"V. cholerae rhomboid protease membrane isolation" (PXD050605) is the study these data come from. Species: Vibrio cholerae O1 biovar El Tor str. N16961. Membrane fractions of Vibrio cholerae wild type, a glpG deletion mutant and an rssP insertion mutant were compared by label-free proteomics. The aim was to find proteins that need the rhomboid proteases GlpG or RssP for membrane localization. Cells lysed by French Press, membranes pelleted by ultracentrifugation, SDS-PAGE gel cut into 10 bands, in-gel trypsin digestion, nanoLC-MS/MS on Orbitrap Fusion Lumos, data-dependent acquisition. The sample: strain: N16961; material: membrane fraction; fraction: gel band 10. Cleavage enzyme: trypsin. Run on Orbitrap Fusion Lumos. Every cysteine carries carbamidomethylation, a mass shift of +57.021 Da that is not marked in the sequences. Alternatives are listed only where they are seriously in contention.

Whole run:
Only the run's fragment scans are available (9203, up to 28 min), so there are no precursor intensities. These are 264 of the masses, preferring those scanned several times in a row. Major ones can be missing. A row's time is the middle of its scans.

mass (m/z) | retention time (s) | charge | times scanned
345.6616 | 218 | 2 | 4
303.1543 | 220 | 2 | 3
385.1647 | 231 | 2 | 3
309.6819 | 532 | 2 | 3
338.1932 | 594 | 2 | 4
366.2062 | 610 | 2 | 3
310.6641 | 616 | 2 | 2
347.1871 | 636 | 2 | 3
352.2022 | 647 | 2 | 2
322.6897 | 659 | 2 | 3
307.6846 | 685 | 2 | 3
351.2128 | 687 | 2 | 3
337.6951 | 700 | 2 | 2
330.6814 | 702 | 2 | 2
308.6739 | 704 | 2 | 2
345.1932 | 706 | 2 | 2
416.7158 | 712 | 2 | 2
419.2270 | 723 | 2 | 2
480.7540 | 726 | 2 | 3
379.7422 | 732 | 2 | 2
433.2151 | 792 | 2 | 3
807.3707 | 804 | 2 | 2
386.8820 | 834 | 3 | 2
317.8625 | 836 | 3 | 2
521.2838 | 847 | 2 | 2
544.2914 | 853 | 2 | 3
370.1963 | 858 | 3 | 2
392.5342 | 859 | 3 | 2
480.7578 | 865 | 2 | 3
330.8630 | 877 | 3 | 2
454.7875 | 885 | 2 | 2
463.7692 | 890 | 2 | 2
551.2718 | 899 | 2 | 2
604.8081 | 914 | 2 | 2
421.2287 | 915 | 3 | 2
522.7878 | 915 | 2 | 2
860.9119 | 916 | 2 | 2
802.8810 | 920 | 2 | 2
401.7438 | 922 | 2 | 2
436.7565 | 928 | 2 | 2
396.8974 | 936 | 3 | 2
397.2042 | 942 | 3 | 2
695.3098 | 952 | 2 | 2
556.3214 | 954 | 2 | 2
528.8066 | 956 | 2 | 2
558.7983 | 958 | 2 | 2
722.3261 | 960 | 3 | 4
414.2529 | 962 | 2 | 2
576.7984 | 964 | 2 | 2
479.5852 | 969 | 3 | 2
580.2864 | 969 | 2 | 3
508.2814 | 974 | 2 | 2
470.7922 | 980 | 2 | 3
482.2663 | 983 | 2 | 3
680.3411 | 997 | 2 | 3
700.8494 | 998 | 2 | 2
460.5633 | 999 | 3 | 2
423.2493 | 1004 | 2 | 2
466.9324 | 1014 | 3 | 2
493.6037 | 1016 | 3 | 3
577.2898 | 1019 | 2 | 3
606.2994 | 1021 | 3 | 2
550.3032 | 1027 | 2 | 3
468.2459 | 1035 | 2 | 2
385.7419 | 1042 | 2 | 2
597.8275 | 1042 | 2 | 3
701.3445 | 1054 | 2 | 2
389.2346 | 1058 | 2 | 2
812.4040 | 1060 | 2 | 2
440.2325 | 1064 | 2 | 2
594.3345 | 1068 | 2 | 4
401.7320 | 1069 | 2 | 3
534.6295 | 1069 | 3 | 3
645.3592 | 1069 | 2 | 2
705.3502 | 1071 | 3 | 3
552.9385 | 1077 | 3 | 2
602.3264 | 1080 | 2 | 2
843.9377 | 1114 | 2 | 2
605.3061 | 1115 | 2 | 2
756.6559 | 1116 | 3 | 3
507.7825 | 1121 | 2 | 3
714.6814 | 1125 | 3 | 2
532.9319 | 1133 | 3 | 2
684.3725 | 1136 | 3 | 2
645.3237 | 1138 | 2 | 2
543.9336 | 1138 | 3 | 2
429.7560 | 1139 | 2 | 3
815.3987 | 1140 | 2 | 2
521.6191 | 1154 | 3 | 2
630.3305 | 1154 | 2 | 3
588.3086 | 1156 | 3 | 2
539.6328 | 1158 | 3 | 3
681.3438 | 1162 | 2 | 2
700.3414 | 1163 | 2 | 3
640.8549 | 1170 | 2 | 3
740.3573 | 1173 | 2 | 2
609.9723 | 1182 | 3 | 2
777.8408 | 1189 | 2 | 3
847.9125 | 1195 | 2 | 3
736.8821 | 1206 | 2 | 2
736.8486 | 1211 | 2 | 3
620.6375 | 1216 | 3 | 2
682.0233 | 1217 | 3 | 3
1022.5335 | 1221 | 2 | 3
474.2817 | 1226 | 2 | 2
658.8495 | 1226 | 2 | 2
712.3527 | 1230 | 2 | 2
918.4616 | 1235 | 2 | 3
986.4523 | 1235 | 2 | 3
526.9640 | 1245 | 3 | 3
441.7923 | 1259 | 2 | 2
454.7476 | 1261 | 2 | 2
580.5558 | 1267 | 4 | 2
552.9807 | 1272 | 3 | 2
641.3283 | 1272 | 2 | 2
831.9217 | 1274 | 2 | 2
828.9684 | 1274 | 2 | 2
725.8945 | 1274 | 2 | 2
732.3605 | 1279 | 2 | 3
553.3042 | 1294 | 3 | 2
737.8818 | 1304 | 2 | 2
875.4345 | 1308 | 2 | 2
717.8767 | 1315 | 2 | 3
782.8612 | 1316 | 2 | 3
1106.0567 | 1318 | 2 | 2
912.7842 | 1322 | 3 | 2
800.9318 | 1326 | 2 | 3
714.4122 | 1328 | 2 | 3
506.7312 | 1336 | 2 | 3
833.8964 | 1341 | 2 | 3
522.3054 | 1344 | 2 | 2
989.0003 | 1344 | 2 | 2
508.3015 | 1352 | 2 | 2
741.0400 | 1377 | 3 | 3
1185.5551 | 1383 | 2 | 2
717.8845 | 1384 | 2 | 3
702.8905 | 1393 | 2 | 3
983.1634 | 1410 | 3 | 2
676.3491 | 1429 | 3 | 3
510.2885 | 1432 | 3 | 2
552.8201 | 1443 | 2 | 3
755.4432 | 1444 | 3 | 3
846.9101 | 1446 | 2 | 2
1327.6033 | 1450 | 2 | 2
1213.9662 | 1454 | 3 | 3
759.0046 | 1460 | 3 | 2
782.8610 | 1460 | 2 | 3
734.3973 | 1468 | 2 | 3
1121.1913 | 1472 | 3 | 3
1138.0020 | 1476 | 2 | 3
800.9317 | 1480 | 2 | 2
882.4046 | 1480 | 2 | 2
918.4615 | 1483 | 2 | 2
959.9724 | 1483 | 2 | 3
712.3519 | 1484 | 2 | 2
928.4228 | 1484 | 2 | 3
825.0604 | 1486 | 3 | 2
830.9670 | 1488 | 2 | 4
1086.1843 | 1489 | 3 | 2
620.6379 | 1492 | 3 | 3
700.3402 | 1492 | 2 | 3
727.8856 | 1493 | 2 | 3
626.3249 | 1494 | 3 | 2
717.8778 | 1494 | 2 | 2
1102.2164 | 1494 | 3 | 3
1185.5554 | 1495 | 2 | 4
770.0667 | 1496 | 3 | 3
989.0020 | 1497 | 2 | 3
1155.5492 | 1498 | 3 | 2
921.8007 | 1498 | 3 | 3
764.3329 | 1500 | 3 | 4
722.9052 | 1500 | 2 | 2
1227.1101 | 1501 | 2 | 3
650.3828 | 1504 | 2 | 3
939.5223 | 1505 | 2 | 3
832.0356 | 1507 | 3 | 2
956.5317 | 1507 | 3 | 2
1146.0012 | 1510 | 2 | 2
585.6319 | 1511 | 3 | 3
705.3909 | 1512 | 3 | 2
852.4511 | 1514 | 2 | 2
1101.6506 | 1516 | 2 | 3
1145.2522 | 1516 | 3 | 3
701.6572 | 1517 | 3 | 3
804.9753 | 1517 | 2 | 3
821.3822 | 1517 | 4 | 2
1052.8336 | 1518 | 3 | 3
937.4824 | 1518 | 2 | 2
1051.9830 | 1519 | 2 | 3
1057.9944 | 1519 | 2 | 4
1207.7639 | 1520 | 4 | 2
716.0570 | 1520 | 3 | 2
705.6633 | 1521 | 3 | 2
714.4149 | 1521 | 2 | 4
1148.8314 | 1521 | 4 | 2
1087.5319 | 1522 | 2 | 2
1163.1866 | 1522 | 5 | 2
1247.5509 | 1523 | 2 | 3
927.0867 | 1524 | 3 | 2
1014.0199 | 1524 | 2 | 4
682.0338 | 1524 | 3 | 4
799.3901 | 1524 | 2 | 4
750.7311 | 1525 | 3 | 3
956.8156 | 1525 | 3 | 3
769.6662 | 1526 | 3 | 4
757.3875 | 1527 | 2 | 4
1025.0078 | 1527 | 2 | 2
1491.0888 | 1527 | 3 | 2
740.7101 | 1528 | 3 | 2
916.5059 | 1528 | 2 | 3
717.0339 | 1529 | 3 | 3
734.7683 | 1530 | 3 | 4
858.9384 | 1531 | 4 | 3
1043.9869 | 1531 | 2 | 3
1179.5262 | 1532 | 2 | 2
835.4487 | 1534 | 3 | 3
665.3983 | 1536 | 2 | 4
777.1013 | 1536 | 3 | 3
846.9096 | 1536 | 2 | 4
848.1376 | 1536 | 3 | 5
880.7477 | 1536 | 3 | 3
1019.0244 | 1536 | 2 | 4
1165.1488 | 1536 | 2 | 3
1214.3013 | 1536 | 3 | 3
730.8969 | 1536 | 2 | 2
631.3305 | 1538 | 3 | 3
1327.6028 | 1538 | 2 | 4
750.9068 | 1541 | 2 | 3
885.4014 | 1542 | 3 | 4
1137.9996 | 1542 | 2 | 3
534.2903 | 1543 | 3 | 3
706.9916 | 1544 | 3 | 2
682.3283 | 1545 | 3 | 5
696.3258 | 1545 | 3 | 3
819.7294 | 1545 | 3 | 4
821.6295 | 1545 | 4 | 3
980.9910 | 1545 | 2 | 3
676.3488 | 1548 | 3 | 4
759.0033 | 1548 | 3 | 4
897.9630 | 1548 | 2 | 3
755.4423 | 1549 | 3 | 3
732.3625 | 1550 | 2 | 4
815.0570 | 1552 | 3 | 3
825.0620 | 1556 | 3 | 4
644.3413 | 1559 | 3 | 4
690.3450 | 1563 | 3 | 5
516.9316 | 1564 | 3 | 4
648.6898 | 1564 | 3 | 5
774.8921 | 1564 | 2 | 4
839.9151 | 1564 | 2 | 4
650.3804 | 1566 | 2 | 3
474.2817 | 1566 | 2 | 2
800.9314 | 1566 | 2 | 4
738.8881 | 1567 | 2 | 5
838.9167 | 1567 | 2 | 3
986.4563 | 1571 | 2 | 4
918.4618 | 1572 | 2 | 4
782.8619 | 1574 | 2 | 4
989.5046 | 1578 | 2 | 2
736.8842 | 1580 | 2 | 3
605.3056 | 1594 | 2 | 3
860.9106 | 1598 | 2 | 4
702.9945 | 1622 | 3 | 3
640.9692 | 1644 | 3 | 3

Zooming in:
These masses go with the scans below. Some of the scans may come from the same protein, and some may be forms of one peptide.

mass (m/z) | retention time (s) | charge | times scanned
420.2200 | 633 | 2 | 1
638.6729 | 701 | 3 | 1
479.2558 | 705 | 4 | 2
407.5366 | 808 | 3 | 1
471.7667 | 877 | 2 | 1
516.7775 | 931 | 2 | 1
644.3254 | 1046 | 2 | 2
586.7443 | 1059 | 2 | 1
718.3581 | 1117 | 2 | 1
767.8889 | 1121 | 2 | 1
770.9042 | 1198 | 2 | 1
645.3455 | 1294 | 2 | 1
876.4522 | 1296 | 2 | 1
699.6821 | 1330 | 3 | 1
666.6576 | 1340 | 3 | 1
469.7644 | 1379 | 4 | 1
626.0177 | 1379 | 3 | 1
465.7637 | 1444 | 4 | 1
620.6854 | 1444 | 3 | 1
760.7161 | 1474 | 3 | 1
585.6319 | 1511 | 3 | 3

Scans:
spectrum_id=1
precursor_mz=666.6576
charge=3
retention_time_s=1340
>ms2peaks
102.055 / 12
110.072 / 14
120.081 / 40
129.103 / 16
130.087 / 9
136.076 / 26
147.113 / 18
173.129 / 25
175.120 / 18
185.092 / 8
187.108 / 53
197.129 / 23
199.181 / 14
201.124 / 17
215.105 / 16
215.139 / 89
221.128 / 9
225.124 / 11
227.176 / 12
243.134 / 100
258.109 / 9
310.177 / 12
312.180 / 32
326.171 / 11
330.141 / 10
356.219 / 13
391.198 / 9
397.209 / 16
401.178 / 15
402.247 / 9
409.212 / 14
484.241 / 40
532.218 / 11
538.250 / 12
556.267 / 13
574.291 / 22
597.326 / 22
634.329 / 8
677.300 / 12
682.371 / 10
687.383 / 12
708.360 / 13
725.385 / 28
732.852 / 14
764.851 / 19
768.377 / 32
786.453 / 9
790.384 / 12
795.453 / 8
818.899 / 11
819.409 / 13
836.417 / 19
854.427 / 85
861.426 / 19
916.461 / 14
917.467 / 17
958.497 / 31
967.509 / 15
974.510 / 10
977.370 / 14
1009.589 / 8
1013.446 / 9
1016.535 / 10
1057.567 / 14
Interpreted peaks: 175.120 -> y(1) | 402.247 -> y(3) | 574.291 -> y(5) | 687.383 -> y(6) | 786.453 -> y(7) | 958.497 -> y(9) | 1057.567 -> y(10) | 768.377 -> y(14)(2+) | 818.899 -> y(15)(2+) | 215.105 -> b(2) | 187.108 -> a(2) | 102.055 -> E immonium | 110.072 -> H immonium | 120.081 -> F immonium
Leading candidate: DVFTPEDHVGDVIGDLNR
Confidence: 0.99
Not ruled out: none
Source protein: Elongation factor G 2 (fusA2, Q9KPM5)
Apparently also in the isolation window: ELTTEIDNNIEQISSYK [z=3] - 147.113 -> y(1) | 243.134 -> b(2) | 310.177 -> y(2) | 397.209 -> y(3) | 484.241 -> y(4) | 597.326 -> y(5) | 725.385 -> y(6) | 854.427 -> y(7) | 967.509 -> y(8)

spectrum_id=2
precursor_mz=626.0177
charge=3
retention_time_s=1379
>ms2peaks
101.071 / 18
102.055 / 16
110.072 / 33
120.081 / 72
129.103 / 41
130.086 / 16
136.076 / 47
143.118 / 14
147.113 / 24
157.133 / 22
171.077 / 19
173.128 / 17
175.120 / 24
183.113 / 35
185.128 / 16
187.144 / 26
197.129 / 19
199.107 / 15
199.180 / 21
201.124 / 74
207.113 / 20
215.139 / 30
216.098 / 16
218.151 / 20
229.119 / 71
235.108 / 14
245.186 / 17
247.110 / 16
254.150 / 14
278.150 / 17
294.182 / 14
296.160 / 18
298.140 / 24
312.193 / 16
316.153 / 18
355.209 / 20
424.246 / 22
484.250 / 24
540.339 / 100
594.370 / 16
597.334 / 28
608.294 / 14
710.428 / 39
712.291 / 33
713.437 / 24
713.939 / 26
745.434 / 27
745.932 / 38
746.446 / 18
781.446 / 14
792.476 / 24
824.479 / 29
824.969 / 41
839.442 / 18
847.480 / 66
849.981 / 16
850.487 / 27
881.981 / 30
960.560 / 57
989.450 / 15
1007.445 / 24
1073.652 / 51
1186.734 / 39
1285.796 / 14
Interpreted peaks: 147.113 -> y(1) | 218.151 -> y(2) | 355.209 -> y(3) | 484.250 -> y(4) | 597.334 -> y(5) | 710.428 -> y(6) | 847.480 -> y(7) | 424.246 -> y(7)(2+) | 960.560 -> y(8) | 1073.652 -> y(9) | 1186.734 -> y(10) | 1285.796 -> y(11) | 745.434 -> y(13)(2+) | 824.479 -> y(15)(2+) | 881.981 -> y(16)(2+) | 229.119 -> b(2) | 316.153 -> b(3) | 129.103 -> y(1)-H2O | 130.086 -> y(1)-NH3 | 713.437 -> y(13)-CH4SO(2+) | 849.981 -> y(16)-CH4SO(2+) | 298.140 -> b(3)-H2O | 201.124 -> a(2) | 216.098 -> internal SAG | 247.110 -> internal M(ox)V | 102.055 -> E immonium | 110.072 -> H immonium | 713.939 -> y(13)-CH4SO(2+) isotope | 745.932 -> y(13)(2+) isotope | 850.487 -> y(16)-CH4SO(2+) isotope
Leading candidate: IDSAGM(ox)VLLIHLIEHAK
Confidence: 0.99
Not ruled out: none
Source protein: Anti-sigma B factor antagonist, putative (VC_2516, Q9KP60)

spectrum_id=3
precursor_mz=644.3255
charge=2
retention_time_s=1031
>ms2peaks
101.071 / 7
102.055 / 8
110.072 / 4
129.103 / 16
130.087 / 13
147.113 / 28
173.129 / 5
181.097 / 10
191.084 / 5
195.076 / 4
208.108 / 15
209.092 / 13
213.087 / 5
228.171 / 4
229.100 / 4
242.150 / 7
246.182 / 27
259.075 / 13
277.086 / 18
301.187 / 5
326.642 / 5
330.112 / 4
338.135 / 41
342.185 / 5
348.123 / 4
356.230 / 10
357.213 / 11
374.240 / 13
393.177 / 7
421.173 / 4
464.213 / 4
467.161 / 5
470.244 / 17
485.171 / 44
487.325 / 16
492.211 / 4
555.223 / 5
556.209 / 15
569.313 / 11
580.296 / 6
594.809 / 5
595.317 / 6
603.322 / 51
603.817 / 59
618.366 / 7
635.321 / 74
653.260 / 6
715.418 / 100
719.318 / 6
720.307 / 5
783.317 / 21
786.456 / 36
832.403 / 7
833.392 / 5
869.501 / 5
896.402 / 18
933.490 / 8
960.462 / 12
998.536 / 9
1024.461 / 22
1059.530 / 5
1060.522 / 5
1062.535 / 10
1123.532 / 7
Interpreted peaks: 147.113 -> y(1) | 246.182 -> y(2) | 374.240 -> y(3) | 487.325 -> y(4) | 618.366 -> y(5) | 715.418 -> y(6) | 786.456 -> y(7) | 933.490 -> y(8) | 1062.535 -> y(9) | 580.296 -> y(10)(2+) | 129.103 -> y(1)-H2O | 130.087 -> y(1)-NH3 | 228.171 -> y(2)-H2O | 356.230 -> y(3)-H2O | 357.213 -> y(3)-NH3 | 998.536 -> y(9)-CH4SO | 208.108 -> b(2)-H2O | 209.092 -> b(2)-NH3 | 338.135 -> b(3)-NH3 | 485.171 -> b(4)-NH3 | 555.223 -> b(5)-H2O | 556.209 -> b(5)-NH3 | 653.260 -> b(6)-NH3 | 783.317 -> b(7)-H2O | 896.402 -> b(8)-H2O | 1024.461 -> b(9)-H2O | 1123.532 -> b(10)-H2O | 101.071 -> a(1) | 635.321 -> prec-H2O(2+) | 229.100 -> internal PM | 242.150 -> internal LQ | 259.075 -> internal EM(ox)-H2O | 277.086 -> internal EM(ox) | 330.112 -> internal EM(ox)A-H2O | 342.185 -> internal PML | 348.123 -> internal EM(ox)A | 470.244 -> internal PMLQ | 569.313 -> internal PMLQV | 102.055 -> E immonium
Leading candidate: QPEM(ox)APMLQVK
Confidence: 0.99
Not ruled out: none
Source protein: ATP synthase subunit c (atpE, Q9KNH0)

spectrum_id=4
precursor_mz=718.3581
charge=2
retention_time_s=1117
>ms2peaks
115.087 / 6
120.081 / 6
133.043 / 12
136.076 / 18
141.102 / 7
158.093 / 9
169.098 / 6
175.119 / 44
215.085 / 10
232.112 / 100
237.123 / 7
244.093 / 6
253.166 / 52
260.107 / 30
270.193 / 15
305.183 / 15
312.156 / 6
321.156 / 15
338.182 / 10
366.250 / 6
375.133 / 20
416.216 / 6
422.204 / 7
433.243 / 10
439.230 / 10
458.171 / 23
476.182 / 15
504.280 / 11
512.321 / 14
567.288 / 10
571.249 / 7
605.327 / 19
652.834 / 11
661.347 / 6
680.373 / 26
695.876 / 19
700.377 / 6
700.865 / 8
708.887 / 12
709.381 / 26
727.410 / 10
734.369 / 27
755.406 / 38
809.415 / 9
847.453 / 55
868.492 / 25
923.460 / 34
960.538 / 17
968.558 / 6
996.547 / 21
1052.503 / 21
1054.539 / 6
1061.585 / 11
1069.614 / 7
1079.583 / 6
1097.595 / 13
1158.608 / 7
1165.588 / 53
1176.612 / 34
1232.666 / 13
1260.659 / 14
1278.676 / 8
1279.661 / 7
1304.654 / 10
Interpreted peaks: 305.183 -> y(3) | 433.243 -> y(4) | 504.280 -> y(5) | 605.327 -> y(6) | 734.369 -> y(7) | 847.453 -> y(8) | 960.538 -> y(9) | 1061.585 -> y(10) | 1176.612 -> y(11) | 260.107 -> b(2) | 375.133 -> b(3) | 476.182 -> b(4) | 416.216 -> y(4)-NH3 | 1158.608 -> y(11)-H2O | 458.171 -> b(4)-H2O | 133.043 -> a(1) | 232.112 -> a(2)
Leading candidate: CVDTIIETAQTGK
Confidence: 0.99
Not ruled out: none
Source protein: Nitrogen regulatory protein P-II (VC_2239, Q9KPX3)

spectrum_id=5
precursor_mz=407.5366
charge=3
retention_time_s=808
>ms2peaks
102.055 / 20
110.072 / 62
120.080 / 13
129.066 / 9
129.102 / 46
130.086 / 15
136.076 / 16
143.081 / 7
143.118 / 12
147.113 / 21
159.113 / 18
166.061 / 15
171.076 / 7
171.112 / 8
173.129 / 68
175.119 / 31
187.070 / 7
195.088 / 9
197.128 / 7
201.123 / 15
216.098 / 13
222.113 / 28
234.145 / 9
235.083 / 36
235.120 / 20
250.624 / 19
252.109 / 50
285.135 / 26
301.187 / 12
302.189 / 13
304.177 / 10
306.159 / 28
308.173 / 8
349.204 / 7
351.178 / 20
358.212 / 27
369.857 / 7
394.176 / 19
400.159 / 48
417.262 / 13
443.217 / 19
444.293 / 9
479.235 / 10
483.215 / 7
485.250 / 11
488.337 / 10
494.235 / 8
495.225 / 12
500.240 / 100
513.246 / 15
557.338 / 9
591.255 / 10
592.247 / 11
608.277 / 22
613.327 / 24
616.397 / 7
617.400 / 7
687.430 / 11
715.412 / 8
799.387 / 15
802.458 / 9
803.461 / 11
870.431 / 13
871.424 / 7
Interpreted peaks: 175.119 -> y(1) | 306.159 -> y(2) | 443.217 -> y(3) | 222.113 -> y(3)(2+) | 500.240 -> y(4) | 250.624 -> y(4)(2+) | 613.327 -> y(5) | 799.387 -> y(7) | 870.431 -> y(8) | 485.250 -> y(9)(2+) | 252.109 -> b(2) | 351.178 -> b(3) | 479.235 -> b(5) | 608.277 -> b(6) | 483.215 -> y(4)-NH3 | 235.083 -> b(2)-NH3 | 591.255 -> b(6)-NH3 | 129.066 -> internal AG | 143.118 -> internal VA-CO | 171.112 -> internal VA | 187.070 -> internal GE | 195.088 -> internal GH | 308.173 -> internal HVA | 102.055 -> E immonium | 110.072 -> H immonium
Leading candidate: NHVAGEIGHMR
Confidence: 0.99
Not ruled out: none
Source protein: N-acetyl-D-glucosamine kinase (nagK, Q9KRV2)

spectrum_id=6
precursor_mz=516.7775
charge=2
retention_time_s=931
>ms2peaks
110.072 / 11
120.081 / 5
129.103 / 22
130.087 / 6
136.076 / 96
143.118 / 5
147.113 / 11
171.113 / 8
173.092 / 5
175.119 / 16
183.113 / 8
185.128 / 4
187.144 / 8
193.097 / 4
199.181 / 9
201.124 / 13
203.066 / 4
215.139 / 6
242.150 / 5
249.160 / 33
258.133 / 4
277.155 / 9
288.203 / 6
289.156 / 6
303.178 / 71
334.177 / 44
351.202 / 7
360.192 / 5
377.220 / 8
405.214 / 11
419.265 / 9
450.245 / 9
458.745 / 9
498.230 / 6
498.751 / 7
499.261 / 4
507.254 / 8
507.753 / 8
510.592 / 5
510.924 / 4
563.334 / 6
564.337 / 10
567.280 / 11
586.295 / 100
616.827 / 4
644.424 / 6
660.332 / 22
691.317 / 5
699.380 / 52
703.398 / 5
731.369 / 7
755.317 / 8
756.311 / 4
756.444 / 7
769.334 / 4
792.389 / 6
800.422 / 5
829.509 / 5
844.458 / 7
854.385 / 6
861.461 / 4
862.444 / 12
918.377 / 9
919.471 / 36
Interpreted peaks: 175.119 -> y(1) | 303.178 -> y(2) | 258.133 -> y(4)(2+) | 586.295 -> y(5) | 699.380 -> y(6) | 862.444 -> y(7) | 919.471 -> y(8) | 171.113 -> b(2) | 334.177 -> b(3) | 498.230 -> y(4)-NH3 | 143.118 -> a(2) | 185.128 -> internal IA | 249.160 -> internal YI-CO | 277.155 -> internal YI | 405.214 -> internal GYIA | 136.076 -> Y immonium
Leading candidate: LGYIAPDQR
Confidence: 0.99
Not ruled out: none
Source protein: Outer-membrane lipoprotein LolB (lolB, P57070)

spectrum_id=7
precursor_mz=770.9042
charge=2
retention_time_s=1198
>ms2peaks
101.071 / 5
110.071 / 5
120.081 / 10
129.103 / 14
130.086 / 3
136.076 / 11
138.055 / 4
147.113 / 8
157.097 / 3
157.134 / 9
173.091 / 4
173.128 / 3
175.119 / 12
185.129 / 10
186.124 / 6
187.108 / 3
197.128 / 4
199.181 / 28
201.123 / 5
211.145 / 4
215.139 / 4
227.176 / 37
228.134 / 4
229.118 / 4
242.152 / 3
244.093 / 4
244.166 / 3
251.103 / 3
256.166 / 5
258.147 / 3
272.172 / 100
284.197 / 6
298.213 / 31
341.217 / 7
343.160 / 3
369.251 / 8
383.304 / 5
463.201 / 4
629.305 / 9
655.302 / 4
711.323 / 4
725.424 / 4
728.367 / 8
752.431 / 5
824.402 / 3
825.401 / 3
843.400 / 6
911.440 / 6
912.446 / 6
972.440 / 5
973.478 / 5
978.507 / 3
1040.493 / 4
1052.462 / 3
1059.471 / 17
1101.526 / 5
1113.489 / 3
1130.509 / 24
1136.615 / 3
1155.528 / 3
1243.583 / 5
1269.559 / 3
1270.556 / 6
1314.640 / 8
Interpreted peaks: 175.119 -> y(1) | 272.172 -> y(2) | 629.305 -> y(6) | 728.367 -> y(7) | 843.400 -> y(8) | 972.440 -> y(9) | 1059.471 -> y(10) | 1130.509 -> y(11) | 1243.583 -> y(12) | 1314.640 -> y(13) | 227.176 -> b(2) | 298.213 -> b(3) | 1113.489 -> y(11)-NH3 | 199.181 -> a(2) | 129.103 -> internal VG-CO | 157.097 -> internal VG | 157.134 -> internal LA-CO | 185.129 -> internal LA | 256.166 -> internal AIA | 369.251 -> internal LAIA
Leading candidate: LLAIASEDVGNADPR
Confidence: 0.99
Not ruled out: none
Source protein: Replication-associated recombination protein A (VC_1108, Q9KSZ8)

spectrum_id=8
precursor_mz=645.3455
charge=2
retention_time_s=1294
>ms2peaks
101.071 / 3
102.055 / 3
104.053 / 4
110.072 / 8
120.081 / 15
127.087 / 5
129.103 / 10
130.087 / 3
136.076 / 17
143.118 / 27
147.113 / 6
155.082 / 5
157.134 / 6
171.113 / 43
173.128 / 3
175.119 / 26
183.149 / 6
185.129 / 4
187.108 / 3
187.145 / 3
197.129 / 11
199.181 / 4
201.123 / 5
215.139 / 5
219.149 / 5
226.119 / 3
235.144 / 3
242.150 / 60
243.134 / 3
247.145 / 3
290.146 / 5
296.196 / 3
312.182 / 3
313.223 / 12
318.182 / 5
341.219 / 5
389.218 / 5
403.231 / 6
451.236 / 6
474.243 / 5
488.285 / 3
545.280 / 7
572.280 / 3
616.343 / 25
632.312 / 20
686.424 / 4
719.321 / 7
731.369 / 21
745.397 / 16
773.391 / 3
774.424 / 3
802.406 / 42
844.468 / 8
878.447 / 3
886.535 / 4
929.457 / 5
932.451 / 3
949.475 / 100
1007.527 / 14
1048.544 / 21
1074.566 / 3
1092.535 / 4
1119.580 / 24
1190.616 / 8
Interpreted peaks: 175.119 -> y(1) | 290.146 -> y(2) | 403.231 -> y(3) | 616.343 -> y(5) | 731.369 -> y(6) | 802.406 -> y(7) | 949.475 -> y(8) | 1048.544 -> y(9) | 1119.580 -> y(10) | 1190.616 -> y(11) | 171.113 -> b(2) | 242.150 -> b(3) | 341.219 -> b(4) | 488.285 -> b(5) | 932.451 -> y(8)-NH3 | 143.118 -> a(2) | 313.223 -> a(4) | 219.149 -> internal VF-CO | 247.145 -> internal VF | 318.182 -> internal AVF | 389.218 -> internal AAVF | 120.081 -> F immonium
Leading candidate: VAAVFADNVLDR
Confidence: 0.99
Not ruled out: none
Source protein: Replication-associated recombination protein A (VC_1108, Q9KSZ8)

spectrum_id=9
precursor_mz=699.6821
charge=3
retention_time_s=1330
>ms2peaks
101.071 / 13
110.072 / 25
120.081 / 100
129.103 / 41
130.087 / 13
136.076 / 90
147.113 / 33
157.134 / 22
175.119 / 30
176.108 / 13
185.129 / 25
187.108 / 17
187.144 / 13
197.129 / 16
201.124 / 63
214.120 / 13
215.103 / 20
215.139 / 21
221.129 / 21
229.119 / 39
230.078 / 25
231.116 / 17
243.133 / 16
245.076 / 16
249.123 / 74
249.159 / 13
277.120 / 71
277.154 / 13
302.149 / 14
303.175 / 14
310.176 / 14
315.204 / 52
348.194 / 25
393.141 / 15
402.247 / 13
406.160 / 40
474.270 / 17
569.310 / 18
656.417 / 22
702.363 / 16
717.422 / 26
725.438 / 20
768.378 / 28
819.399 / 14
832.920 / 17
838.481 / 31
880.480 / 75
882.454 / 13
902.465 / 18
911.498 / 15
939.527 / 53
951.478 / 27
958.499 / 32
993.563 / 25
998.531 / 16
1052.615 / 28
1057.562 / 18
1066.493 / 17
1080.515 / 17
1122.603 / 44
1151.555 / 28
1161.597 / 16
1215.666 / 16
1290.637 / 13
Against scan 1, the neutral mass is about 99.07 Da heavier. Shared peaks include that scan's y(1), y(3), y(9), y(10) and y(14)(2+).
Interpreted peaks: 175.119 -> y(1) | 402.247 -> y(3) | 958.499 -> y(9) | 1057.562 -> y(10) | 768.378 -> y(14)(2+) | 215.103 -> b(2) | 187.108 -> a(2) | 110.072 -> H immonium | 120.081 -> F immonium
Leading candidate: VDVFTPEDHVGDVIGDLNR
Confidence: 0.90
Not ruled out: none
Source protein: Elongation factor G 2 (fusA2, Q9KPM5)
Apparently also in the isolation window: FEEIYTDLQLK [z=2] - 147.113 -> y(1) | 277.120 -> b(2) | 406.160 -> b(3) | 880.480 -> y(7) | 993.563 -> y(8) | 1122.603 -> y(9)

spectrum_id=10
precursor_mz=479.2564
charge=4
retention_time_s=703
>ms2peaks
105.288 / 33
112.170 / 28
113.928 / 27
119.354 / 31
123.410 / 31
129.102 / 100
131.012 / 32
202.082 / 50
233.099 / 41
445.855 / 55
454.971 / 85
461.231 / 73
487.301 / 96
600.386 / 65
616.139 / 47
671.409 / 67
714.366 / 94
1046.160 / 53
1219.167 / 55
Interpreted peaks: 487.301 -> y(4) | 600.386 -> y(5) | 671.409 -> y(6) | 714.366 -> b(14)(2+)
Leading candidate: VSTAKPSNDQNTAISKPR
Confidence: 0.60
Not ruled out: none of these 0.40
Source protein: Retropepsin-like aspartic endopeptidase domain-containing protein (VC_1162, Q9KSU4), if the peptide is right

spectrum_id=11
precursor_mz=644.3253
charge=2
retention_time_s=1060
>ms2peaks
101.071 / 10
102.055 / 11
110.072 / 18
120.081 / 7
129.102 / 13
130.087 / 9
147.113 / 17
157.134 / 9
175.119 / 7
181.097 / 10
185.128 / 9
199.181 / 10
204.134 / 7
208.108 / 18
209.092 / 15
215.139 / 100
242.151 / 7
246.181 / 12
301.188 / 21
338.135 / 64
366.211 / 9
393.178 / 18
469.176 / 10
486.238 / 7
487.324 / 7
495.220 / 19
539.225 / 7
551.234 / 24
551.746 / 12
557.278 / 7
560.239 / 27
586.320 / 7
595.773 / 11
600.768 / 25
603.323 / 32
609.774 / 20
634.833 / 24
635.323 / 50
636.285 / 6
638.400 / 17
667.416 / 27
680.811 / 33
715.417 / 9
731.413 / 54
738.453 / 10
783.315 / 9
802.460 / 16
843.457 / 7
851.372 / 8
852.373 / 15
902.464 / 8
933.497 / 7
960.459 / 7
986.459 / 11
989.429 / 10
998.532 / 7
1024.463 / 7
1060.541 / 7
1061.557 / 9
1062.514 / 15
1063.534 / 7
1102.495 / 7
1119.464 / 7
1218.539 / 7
Same precursor as scan 3 and at about the same time. A modification may sit on another residue here, which would move the fragments between the two sites. Shared peaks include scan 3's y(1), y(2), y(4) and y(8).
Interpreted peaks: 147.113 -> y(1) | 246.181 -> y(2) | 487.324 -> y(4) | 731.413 -> y(6) | 366.211 -> y(6)(2+) | 802.460 -> y(7) | 933.497 -> y(8) | 129.102 -> y(1)-H2O | 130.087 -> y(1)-NH3 | 667.416 -> y(6)-CH4SO | 738.453 -> y(7)-CH4SO | 998.532 -> y(9)-CH4SO | 208.108 -> b(2)-H2O | 209.092 -> b(2)-NH3 | 338.135 -> b(3)-NH3 | 469.176 -> b(4)-NH3 | 539.225 -> b(5)-H2O | 636.285 -> b(6)-H2O | 783.315 -> b(7)-H2O | 1024.463 -> b(9)-H2O | 101.071 -> a(1) | 635.323 -> prec-H2O(2+) | 486.238 -> internal PM(ox)LQ | 102.055 -> E immonium
Leading candidate: QPEMAPM(ox)LQVK
Confidence: 0.99
Not ruled out: none
Source protein: ATP synthase subunit c (atpE, Q9KNH0)

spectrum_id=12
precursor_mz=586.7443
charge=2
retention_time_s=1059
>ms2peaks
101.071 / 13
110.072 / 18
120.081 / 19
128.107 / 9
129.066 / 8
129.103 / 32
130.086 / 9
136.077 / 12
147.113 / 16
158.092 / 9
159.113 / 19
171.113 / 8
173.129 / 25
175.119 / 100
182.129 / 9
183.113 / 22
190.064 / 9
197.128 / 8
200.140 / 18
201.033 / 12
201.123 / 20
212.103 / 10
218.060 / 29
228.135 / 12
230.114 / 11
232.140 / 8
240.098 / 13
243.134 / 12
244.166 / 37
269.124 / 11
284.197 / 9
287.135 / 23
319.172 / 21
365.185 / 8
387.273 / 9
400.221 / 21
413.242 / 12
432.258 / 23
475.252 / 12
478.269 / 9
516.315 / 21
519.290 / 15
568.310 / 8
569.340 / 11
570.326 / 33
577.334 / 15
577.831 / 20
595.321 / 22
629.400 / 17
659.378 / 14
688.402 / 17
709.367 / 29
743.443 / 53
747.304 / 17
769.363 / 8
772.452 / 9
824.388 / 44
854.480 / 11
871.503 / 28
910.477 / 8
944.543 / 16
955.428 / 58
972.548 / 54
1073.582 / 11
Interpreted peaks: 175.119 -> y(1) | 232.140 -> y(2) | 319.172 -> y(3) | 432.258 -> y(4) | 595.321 -> y(5) | 709.367 -> y(6) | 824.388 -> y(7) | 955.428 -> y(8) | 218.060 -> b(2) | 158.092 -> y(1)-NH3 | 190.064 -> a(2) | 136.077 -> Y immonium
Leading candidate: GCMDNYLSGR
Confidence: 0.99
Not ruled out: none
Source protein: N-acetyl-D-glucosamine kinase (nagK, Q9KRV2)
Apparently also in the isolation window: QVATLAIAGAEK [z=2] - 147.113 -> y(1) | 228.135 -> b(2) | 400.221 -> b(4) | 475.252 -> y(5) | 772.452 -> y(8) | 944.543 -> y(10)

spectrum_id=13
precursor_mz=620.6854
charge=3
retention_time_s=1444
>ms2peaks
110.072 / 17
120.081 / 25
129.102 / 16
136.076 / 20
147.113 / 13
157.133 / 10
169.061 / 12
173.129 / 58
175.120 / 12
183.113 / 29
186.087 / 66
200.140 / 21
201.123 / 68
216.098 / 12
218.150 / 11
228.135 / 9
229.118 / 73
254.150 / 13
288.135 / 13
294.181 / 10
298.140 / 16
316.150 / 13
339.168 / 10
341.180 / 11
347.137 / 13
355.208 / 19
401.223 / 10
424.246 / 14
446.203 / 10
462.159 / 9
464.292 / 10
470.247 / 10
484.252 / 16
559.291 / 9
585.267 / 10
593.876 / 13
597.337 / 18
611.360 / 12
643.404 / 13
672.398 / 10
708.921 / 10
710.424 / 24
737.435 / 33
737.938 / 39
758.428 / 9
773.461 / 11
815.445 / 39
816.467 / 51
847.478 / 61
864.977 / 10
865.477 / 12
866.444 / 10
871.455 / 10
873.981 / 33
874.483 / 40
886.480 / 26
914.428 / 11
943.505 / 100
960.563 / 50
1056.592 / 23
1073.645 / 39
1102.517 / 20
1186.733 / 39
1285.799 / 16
Compared with scan 2, this peptide measures about 16.00 Da lighter. The peaks in common include scan 2's y(5), y(6), y(7), y(7)(2+), y(8), y(9), y(10) and y(11). Moved by the same mass, divided by the ion's charge: that scan's y(13)(2+) to 737.435, y(15)(2+) to 816.467, y(16)(2+) to 873.981.
Interpreted peaks: 147.113 -> y(1) | 218.150 -> y(2) | 355.208 -> y(3) | 484.252 -> y(4) | 597.337 -> y(5) | 710.424 -> y(6) | 847.478 -> y(7) | 424.246 -> y(7)(2+) | 960.563 -> y(8) | 1073.645 -> y(9) | 1186.733 -> y(10) | 593.876 -> y(10)(2+) | 1285.799 -> y(11) | 643.404 -> y(11)(2+) | 708.921 -> y(12)(2+) | 737.435 -> y(13)(2+) | 816.467 -> y(15)(2+) | 873.981 -> y(16)(2+) | 229.118 -> b(2) | 316.150 -> b(3) | 129.102 -> y(1)-H2O | 200.140 -> y(2)-H2O | 864.977 -> y(16)-H2O(2+) | 865.477 -> y(16)-NH3(2+) | 298.140 -> b(3)-H2O | 201.123 -> a(2) | 216.098 -> internal SAG | 347.137 -> internal SAGM | 401.223 -> internal GMVL | 110.072 -> H immonium | 737.938 -> y(13)(2+) isotope | 874.483 -> y(16)(2+) isotope
Leading candidate: IDSAGMVLLIHLIEHAK
Confidence: 0.99
Not ruled out: none
Source protein: Anti-sigma B factor antagonist, putative (VC_2516, Q9KP60)

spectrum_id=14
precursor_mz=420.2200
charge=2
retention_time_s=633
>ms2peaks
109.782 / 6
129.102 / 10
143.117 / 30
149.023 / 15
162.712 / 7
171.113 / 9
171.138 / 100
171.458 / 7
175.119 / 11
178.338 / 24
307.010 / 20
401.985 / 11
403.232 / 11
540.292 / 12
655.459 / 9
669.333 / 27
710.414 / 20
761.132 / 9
Interpreted peaks: 175.119 -> y(1) | 403.232 -> y(3) | 540.292 -> y(4) | 669.333 -> y(5) | 171.113 -> b(2) | 143.117 -> a(2)
Leading candidate: AVEHVER
Confidence: 0.90
Not ruled out: none
Source protein: N-acetyl-D-glucosamine kinase (nagK, Q9KRV2)

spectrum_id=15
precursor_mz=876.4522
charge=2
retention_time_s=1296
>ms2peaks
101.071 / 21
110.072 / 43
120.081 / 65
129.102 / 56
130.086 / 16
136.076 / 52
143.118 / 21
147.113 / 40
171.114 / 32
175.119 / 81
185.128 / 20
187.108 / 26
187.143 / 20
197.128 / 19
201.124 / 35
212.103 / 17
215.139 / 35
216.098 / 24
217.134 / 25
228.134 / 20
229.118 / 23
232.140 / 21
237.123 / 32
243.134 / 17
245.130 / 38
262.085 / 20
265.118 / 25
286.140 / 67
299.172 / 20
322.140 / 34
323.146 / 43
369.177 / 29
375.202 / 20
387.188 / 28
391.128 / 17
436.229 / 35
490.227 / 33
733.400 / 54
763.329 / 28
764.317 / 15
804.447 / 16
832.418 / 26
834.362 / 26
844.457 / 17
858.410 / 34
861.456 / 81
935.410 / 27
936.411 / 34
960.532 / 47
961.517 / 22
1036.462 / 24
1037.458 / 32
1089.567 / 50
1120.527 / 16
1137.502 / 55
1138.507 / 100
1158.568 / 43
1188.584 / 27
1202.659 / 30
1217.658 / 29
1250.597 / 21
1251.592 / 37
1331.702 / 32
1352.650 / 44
Interpreted peaks: 175.119 -> y(1) | 733.400 -> y(6) | 804.447 -> y(7) | 861.456 -> y(8) | 960.532 -> y(9) | 1089.567 -> y(10) | 1202.659 -> y(11) | 1331.702 -> y(12) | 265.118 -> b(2) | 322.140 -> b(3) | 237.123 -> a(2) | 228.134 -> internal VGA | 299.172 -> internal QVA | 101.071 -> Q immonium | 136.076 -> Y immonium
Leading candidate: TYGVELEVGAPQVAYR
Confidence: 0.99
Not ruled out: none
Source protein: Elongation factor G 2 (fusA2, Q9KPM5)
Apparently also in the isolation window: GLDITITTTAGTDEEGR [z=2] - 171.114 -> b(2) | 232.140 -> y(2) | 286.140 -> b(3) | 490.227 -> y(4) | 763.329 -> y(7) | 834.362 -> y(8) | 935.410 -> y(9) | 1036.462 -> y(10) | 1137.502 -> y(11)

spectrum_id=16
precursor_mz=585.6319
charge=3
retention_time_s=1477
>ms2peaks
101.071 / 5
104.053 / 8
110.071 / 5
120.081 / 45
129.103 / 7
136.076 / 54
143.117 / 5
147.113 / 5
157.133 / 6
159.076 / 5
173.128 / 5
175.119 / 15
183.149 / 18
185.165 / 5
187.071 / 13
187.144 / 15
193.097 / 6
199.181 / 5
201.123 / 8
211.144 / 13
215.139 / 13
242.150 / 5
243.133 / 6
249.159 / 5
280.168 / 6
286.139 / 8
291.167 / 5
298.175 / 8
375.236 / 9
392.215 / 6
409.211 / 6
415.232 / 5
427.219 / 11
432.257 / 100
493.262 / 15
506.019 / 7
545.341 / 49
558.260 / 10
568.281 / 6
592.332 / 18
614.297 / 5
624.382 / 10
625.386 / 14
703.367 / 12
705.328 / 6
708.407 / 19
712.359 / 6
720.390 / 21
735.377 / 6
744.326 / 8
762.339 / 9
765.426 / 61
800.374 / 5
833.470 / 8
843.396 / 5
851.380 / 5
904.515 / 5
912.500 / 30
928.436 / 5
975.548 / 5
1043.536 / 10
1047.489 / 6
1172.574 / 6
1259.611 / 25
Interpreted peaks: 175.119 -> y(1) | 375.236 -> y(3) | 432.257 -> y(4) | 545.341 -> y(5) | 708.407 -> y(6) | 765.426 -> y(7) | 912.500 -> y(8) | 1043.536 -> y(9) | 1172.574 -> y(10) | 1259.611 -> y(11) | 735.377 -> y(13)(2+) | 187.071 -> b(2) | 286.139 -> b(3) | 712.359 -> b(7) | 843.396 -> b(8) | 1047.489 -> b(10) | 415.232 -> y(4)-NH3 | 159.076 -> a(2) | 173.128 -> internal LS-CO | 183.149 -> internal PL-CO | 201.123 -> internal LS | 211.144 -> internal PL | 280.168 -> internal PLS-H2O | 298.175 -> internal PLS | 427.219 -> internal PLSE | 558.260 -> internal PLSEM | 705.328 -> internal PLSEMF | 104.053 -> M immonium | 120.081 -> F immonium | 136.076 -> Y immonium
Leading candidate: ADVPLSEMFGYIGSLR
Confidence: 0.99
Not ruled out: none
Source protein: Elongation factor G 2 (fusA2, Q9KPM5)
Apparently also in the isolation window: TLETDGYAAIQVTTGSK [z=3] - 147.113 -> y(1) | 215.139 -> b(2) | 291.167 -> y(3) | 392.215 -> y(4) | 493.262 -> y(5) | 592.332 -> y(6) | 720.390 -> y(7) | 833.470 -> y(8) | 851.380 -> b(8) | 904.515 -> y(9) | 975.548 -> y(10)

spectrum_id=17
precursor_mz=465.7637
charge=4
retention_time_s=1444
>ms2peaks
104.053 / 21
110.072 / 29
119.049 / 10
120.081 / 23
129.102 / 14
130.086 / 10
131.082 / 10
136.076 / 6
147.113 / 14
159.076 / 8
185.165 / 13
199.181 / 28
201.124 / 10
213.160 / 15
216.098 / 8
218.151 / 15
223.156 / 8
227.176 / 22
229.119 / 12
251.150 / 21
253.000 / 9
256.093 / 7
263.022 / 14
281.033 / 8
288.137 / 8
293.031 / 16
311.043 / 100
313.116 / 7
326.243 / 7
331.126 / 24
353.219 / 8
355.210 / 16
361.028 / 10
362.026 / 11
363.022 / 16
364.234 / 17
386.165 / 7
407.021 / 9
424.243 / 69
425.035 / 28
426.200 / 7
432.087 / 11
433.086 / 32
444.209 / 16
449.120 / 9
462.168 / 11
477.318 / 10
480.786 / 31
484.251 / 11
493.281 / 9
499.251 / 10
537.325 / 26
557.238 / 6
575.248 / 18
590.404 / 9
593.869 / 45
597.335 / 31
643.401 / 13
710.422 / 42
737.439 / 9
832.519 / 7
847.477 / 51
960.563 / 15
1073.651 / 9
Same neutral mass as scan 13, at another charge and at about the same time. The peaks in common include scan 13's y(6), y(7), y(7)(2+), y(8), y(9), y(10)(2+), y(11)(2+) and y(13)(2+).
Interpreted peaks: 147.113 -> y(1) | 218.151 -> y(2) | 355.210 -> y(3) | 484.251 -> y(4) | 597.335 -> y(5) | 710.422 -> y(6) | 847.477 -> y(7) | 424.243 -> y(7)(2+) | 960.563 -> y(8) | 480.786 -> y(8)(2+) | 1073.651 -> y(9) | 537.325 -> y(9)(2+) | 593.869 -> y(10)(2+) | 643.401 -> y(11)(2+) | 737.439 -> y(13)(2+) | 229.119 -> b(2) | 444.209 -> b(5) | 575.248 -> b(6) | 129.102 -> y(1)-H2O | 130.086 -> y(1)-NH3 | 426.200 -> b(5)-H2O | 557.238 -> b(6)-H2O | 201.124 -> a(2) | 131.082 -> internal SA-CO | 159.076 -> internal SA | 185.165 -> internal VL-CO | 199.181 -> internal LL-CO | 213.160 -> internal VL | 216.098 -> internal SAG | 223.156 -> internal IH-CO | 227.176 -> internal LL | 251.150 -> internal IH | 288.137 -> internal GMV | 326.243 -> internal VLL | 331.126 -> internal DSAG | 364.234 -> internal LIH | 477.318 -> internal LLIH | 493.281 -> internal HLIE | 104.053 -> M immonium | 110.072 -> H immonium
Leading candidate: IDSAGMVLLIHLIEHAK
Confidence: 0.99
Not ruled out: none
Source protein: Anti-sigma B factor antagonist, putative (VC_2516, Q9KP60)

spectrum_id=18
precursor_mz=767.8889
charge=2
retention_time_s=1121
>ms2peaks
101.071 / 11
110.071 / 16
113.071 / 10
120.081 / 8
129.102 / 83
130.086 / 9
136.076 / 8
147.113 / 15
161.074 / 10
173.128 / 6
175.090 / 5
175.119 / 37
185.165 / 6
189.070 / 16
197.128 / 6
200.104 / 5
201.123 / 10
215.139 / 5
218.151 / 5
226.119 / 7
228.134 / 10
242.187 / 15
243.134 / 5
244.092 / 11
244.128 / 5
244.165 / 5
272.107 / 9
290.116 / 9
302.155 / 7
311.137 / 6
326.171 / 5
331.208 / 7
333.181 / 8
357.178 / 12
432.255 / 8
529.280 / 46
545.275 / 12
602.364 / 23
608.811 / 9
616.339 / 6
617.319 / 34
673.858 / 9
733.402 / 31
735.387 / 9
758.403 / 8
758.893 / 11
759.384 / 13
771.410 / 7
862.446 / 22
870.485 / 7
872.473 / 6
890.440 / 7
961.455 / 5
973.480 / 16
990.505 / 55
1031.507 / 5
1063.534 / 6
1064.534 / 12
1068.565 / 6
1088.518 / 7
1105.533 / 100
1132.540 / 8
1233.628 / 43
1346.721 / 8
Interpreted peaks: 175.119 -> y(1) | 331.208 -> y(3) | 432.255 -> y(4) | 602.364 -> y(6) | 733.402 -> y(7) | 862.446 -> y(8) | 990.505 -> y(9) | 1105.533 -> y(10) | 1233.628 -> y(11) | 617.319 -> y(11)(2+) | 1346.721 -> y(12) | 673.858 -> y(12)(2+) | 189.070 -> b(2) | 302.155 -> b(3) | 545.275 -> b(5) | 973.480 -> y(9)-NH3 | 1088.518 -> y(10)-NH3 | 608.811 -> y(11)-NH3(2+) | 161.074 -> a(2) | 758.893 -> prec-H2O(2+) | 759.384 -> prec-NH3(2+) | 197.128 -> internal LT-H2O | 215.139 -> internal LT | 242.187 -> internal IK | 244.092 -> internal DQ | 244.128 -> internal KD | 101.071 -> Q immonium
Leading candidate: GMIKDQEMGLTGVR
Confidence: 0.99
Not ruled out: none
Source protein: Elongation factor G 2 (fusA2, Q9KPM5)

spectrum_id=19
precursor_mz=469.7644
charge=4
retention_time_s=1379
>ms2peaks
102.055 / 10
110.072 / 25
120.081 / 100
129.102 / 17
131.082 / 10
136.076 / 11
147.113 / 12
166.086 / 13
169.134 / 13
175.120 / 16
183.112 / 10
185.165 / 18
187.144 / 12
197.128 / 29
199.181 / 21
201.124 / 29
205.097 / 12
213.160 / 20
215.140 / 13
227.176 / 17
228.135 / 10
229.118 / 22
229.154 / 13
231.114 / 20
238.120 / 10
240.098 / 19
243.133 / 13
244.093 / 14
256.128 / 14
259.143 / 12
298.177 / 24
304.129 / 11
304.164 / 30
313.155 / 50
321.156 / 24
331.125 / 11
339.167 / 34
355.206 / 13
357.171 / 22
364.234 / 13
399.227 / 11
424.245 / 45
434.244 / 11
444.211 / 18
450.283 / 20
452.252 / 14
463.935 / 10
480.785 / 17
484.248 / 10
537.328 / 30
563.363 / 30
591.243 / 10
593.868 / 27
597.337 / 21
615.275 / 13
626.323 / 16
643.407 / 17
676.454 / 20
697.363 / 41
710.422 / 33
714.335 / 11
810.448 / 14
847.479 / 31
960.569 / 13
Same neutral mass as scan 2, in a different charge state and at about the same time. The peaks in common include scan 2's y(1), y(3), y(4), y(5), y(6), y(7), y(7)(2+) and y(8).
Interpreted peaks: 147.113 -> y(1) | 355.206 -> y(3) | 484.248 -> y(4) | 597.337 -> y(5) | 710.422 -> y(6) | 847.479 -> y(7) | 424.245 -> y(7)(2+) | 960.569 -> y(8) | 480.785 -> y(8)(2+) | 537.328 -> y(9)(2+) | 593.868 -> y(10)(2+) | 643.407 -> y(11)(2+) | 229.118 -> b(2) | 444.211 -> b(5) | 591.243 -> b(6) | 129.102 -> y(1)-H2O | 201.124 -> a(2) | 331.125 -> internal DSAG | 364.234 -> internal LIH | 102.055 -> E immonium | 110.072 -> H immonium
Leading candidate: IDSAGM(ox)VLLIHLIEHAK
Confidence: 0.99
Not ruled out: none
Source protein: Anti-sigma B factor antagonist, putative (VC_2516, Q9KP60)

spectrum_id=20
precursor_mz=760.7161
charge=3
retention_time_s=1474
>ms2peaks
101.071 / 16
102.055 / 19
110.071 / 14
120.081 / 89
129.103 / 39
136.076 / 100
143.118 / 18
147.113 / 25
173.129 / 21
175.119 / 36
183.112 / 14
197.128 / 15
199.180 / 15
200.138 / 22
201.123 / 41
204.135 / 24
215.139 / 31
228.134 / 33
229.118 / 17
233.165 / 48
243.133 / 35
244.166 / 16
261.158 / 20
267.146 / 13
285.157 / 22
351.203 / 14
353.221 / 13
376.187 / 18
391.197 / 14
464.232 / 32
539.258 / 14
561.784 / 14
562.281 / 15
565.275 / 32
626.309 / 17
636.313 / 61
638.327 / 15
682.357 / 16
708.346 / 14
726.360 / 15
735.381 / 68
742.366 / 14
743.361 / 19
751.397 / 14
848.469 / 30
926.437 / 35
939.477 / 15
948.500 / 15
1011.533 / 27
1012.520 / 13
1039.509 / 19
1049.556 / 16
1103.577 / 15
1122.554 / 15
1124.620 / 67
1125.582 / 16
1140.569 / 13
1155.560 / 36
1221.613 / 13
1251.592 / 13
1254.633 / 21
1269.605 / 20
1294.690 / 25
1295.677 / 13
Interpreted peaks: 175.119 -> y(1) | 464.232 -> y(4) | 565.275 -> y(5) | 636.313 -> y(6) | 735.381 -> y(7) | 848.469 -> y(8) | 1011.533 -> y(9) | 742.366 -> y(13)(2+) | 243.133 -> b(2) | 726.360 -> b(6) | 926.437 -> b(8) | 1039.509 -> b(9) | 1140.569 -> b(10) | 1269.605 -> b(11) | 708.346 -> b(6)-H2O | 1122.554 -> b(10)-H2O | 561.784 -> b(10)-H2O(2+) | 562.281 -> b(10)-NH3(2+) | 1251.592 -> b(11)-H2O | 626.309 -> b(11)-H2O(2+) | 102.055 -> a(1) | 215.139 -> a(2) | 101.071 -> Q immonium | 110.071 -> H immonium | 120.081 -> F immonium | 136.076 -> Y immonium
Leading candidate: EIQHFAAELTEYLVATGMTR
Confidence: 0.99
Not ruled out: none
Source protein: Transcriptional regulator, TetR family (VC_0152, Q9KVJ2)

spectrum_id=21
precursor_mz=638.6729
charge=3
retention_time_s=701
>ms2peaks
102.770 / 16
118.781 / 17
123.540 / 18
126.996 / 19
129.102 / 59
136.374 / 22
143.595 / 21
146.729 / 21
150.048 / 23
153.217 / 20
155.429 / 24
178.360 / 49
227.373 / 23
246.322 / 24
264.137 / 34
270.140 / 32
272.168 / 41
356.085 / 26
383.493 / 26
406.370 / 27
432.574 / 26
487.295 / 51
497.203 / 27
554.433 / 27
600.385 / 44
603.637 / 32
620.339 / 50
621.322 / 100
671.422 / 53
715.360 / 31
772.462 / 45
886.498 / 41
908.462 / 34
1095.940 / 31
Interpreted peaks: 272.168 -> y(2) | 600.385 -> y(5) | 671.422 -> y(6) | 772.462 -> y(7) | 886.498 -> y(8) | 487.295 -> b(5) | 270.140 -> b(3)-H2O
Leading candidate: VSTAKPSNDQNTAISKPR
Confidence: 0.90
Not ruled out: none
Source protein: Retropepsin-like aspartic endopeptidase domain-containing protein (VC_1162, Q9KSU4)

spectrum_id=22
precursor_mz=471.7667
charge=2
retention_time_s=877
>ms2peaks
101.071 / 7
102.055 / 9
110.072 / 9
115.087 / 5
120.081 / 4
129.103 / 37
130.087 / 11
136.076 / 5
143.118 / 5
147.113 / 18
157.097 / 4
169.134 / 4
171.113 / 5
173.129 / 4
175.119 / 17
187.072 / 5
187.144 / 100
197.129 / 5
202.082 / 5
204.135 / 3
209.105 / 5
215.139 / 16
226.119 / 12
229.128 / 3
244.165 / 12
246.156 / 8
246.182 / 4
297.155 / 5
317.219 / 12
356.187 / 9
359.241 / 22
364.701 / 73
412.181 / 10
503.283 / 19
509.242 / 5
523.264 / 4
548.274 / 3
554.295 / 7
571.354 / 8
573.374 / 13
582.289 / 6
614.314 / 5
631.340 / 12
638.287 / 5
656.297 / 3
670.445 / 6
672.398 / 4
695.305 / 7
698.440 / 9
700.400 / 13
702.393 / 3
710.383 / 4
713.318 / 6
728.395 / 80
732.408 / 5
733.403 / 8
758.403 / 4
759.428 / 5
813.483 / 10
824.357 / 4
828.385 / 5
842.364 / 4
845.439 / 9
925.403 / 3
Interpreted peaks: 147.113 -> y(1) | 317.219 -> y(3) | 503.283 -> y(5) | 631.340 -> y(6) | 728.395 -> y(7) | 364.701 -> y(7)(2+) | 215.139 -> b(2) | 129.103 -> y(1)-H2O | 130.087 -> y(1)-NH3 | 614.314 -> y(6)-NH3 | 710.383 -> y(7)-H2O | 356.187 -> y(7)-NH3(2+) | 197.129 -> b(2)-H2O | 187.144 -> a(2) | 143.118 -> internal GL-CO | 171.113 -> internal GL | 187.072 -> internal AD | 226.119 -> internal PQ | 297.155 -> internal PQA | 412.181 -> internal PQAD | 582.289 -> internal PQADGL | 101.071 -> Q immonium
Leading candidate: TIPQADGLK
Confidence: 0.99
Not ruled out: none
Source protein: Adenylate kinase (adk, Q9KTB7)

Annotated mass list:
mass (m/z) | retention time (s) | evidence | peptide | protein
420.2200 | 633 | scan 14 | AVEHVER | nagK
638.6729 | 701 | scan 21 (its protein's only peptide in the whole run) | VSTAKPSNDQNTAISKPR | Retropepsin-like aspartic endopeptidase domain-containing protein (Q9KSU4) (rests on one peptide)
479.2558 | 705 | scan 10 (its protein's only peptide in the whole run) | VSTAKPSNDQNTAISKPR (uncertain) | Retropepsin-like aspartic endopeptidase domain-containing protein (Q9KSU4), if the peptide is right (rests on one peptide)
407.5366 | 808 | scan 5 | NHVAGEIGHMR | nagK
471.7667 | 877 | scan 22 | TIPQADGLK | adk
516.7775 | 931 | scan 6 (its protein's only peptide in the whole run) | LGYIAPDQR | lolB (rests on one peptide)
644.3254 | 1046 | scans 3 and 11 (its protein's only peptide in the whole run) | QPEM(ox)APMLQVK | atpE (rests on one peptide)
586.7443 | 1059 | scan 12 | GCMDNYLSGR | nagK
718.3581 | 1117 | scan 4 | CVDTIIETAQTGK | Nitrogen regulatory protein P-II (Q9KPX3)
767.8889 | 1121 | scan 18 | GMIKDQEMGLTGVR | fusA2
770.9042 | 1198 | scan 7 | LLAIASEDVGNADPR | Replication-associated recombination protein A (Q9KSZ8)
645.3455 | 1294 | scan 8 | VAAVFADNVLDR | Replication-associated recombination protein A (Q9KSZ8)
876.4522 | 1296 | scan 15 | TYGVELEVGAPQVAYR | fusA2
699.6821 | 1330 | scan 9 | VDVFTPEDHVGDVIGDLNR | fusA2
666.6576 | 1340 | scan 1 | DVFTPEDHVGDVIGDLNR | fusA2
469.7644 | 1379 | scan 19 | IDSAGM(ox)VLLIHLIEHAK | Anti-sigma B factor antagonist, putative (Q9KP60)
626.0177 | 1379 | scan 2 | IDSAGM(ox)VLLIHLIEHAK | Anti-sigma B factor antagonist, putative (Q9KP60)
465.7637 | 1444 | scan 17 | IDSAGMVLLIHLIEHAK | Anti-sigma B factor antagonist, putative (Q9KP60)
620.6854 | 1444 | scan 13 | IDSAGMVLLIHLIEHAK | Anti-sigma B factor antagonist, putative (Q9KP60)
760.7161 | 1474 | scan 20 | EIQHFAAELTEYLVATGMTR | Transcriptional regulator, TetR family (Q9KVJ2)
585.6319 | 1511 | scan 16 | ADVPLSEMFGYIGSLR | fusA2

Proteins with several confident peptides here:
- Scans 1, 9, 15, 16 and 18: 5 peptides of Elongation factor G 2 (fusA2, Q9KPM5). These scans cover residues 466-481, 605-623, 626-639 and 642-657 of its 695 residues.
- Scans 5, 12 and 14: 3 peptides of N-acetyl-D-glucosamine kinase (nagK, Q9KRV2). These scans cover residues 149-159, 183-192 and 222-228 of its 302 residues.
- Scans 7 and 8: 2 peptides of Replication-associated recombination protein A (VC_1108, Q9KSZ8). These scans cover residues 189-200 and 296-310 of its 449 residues.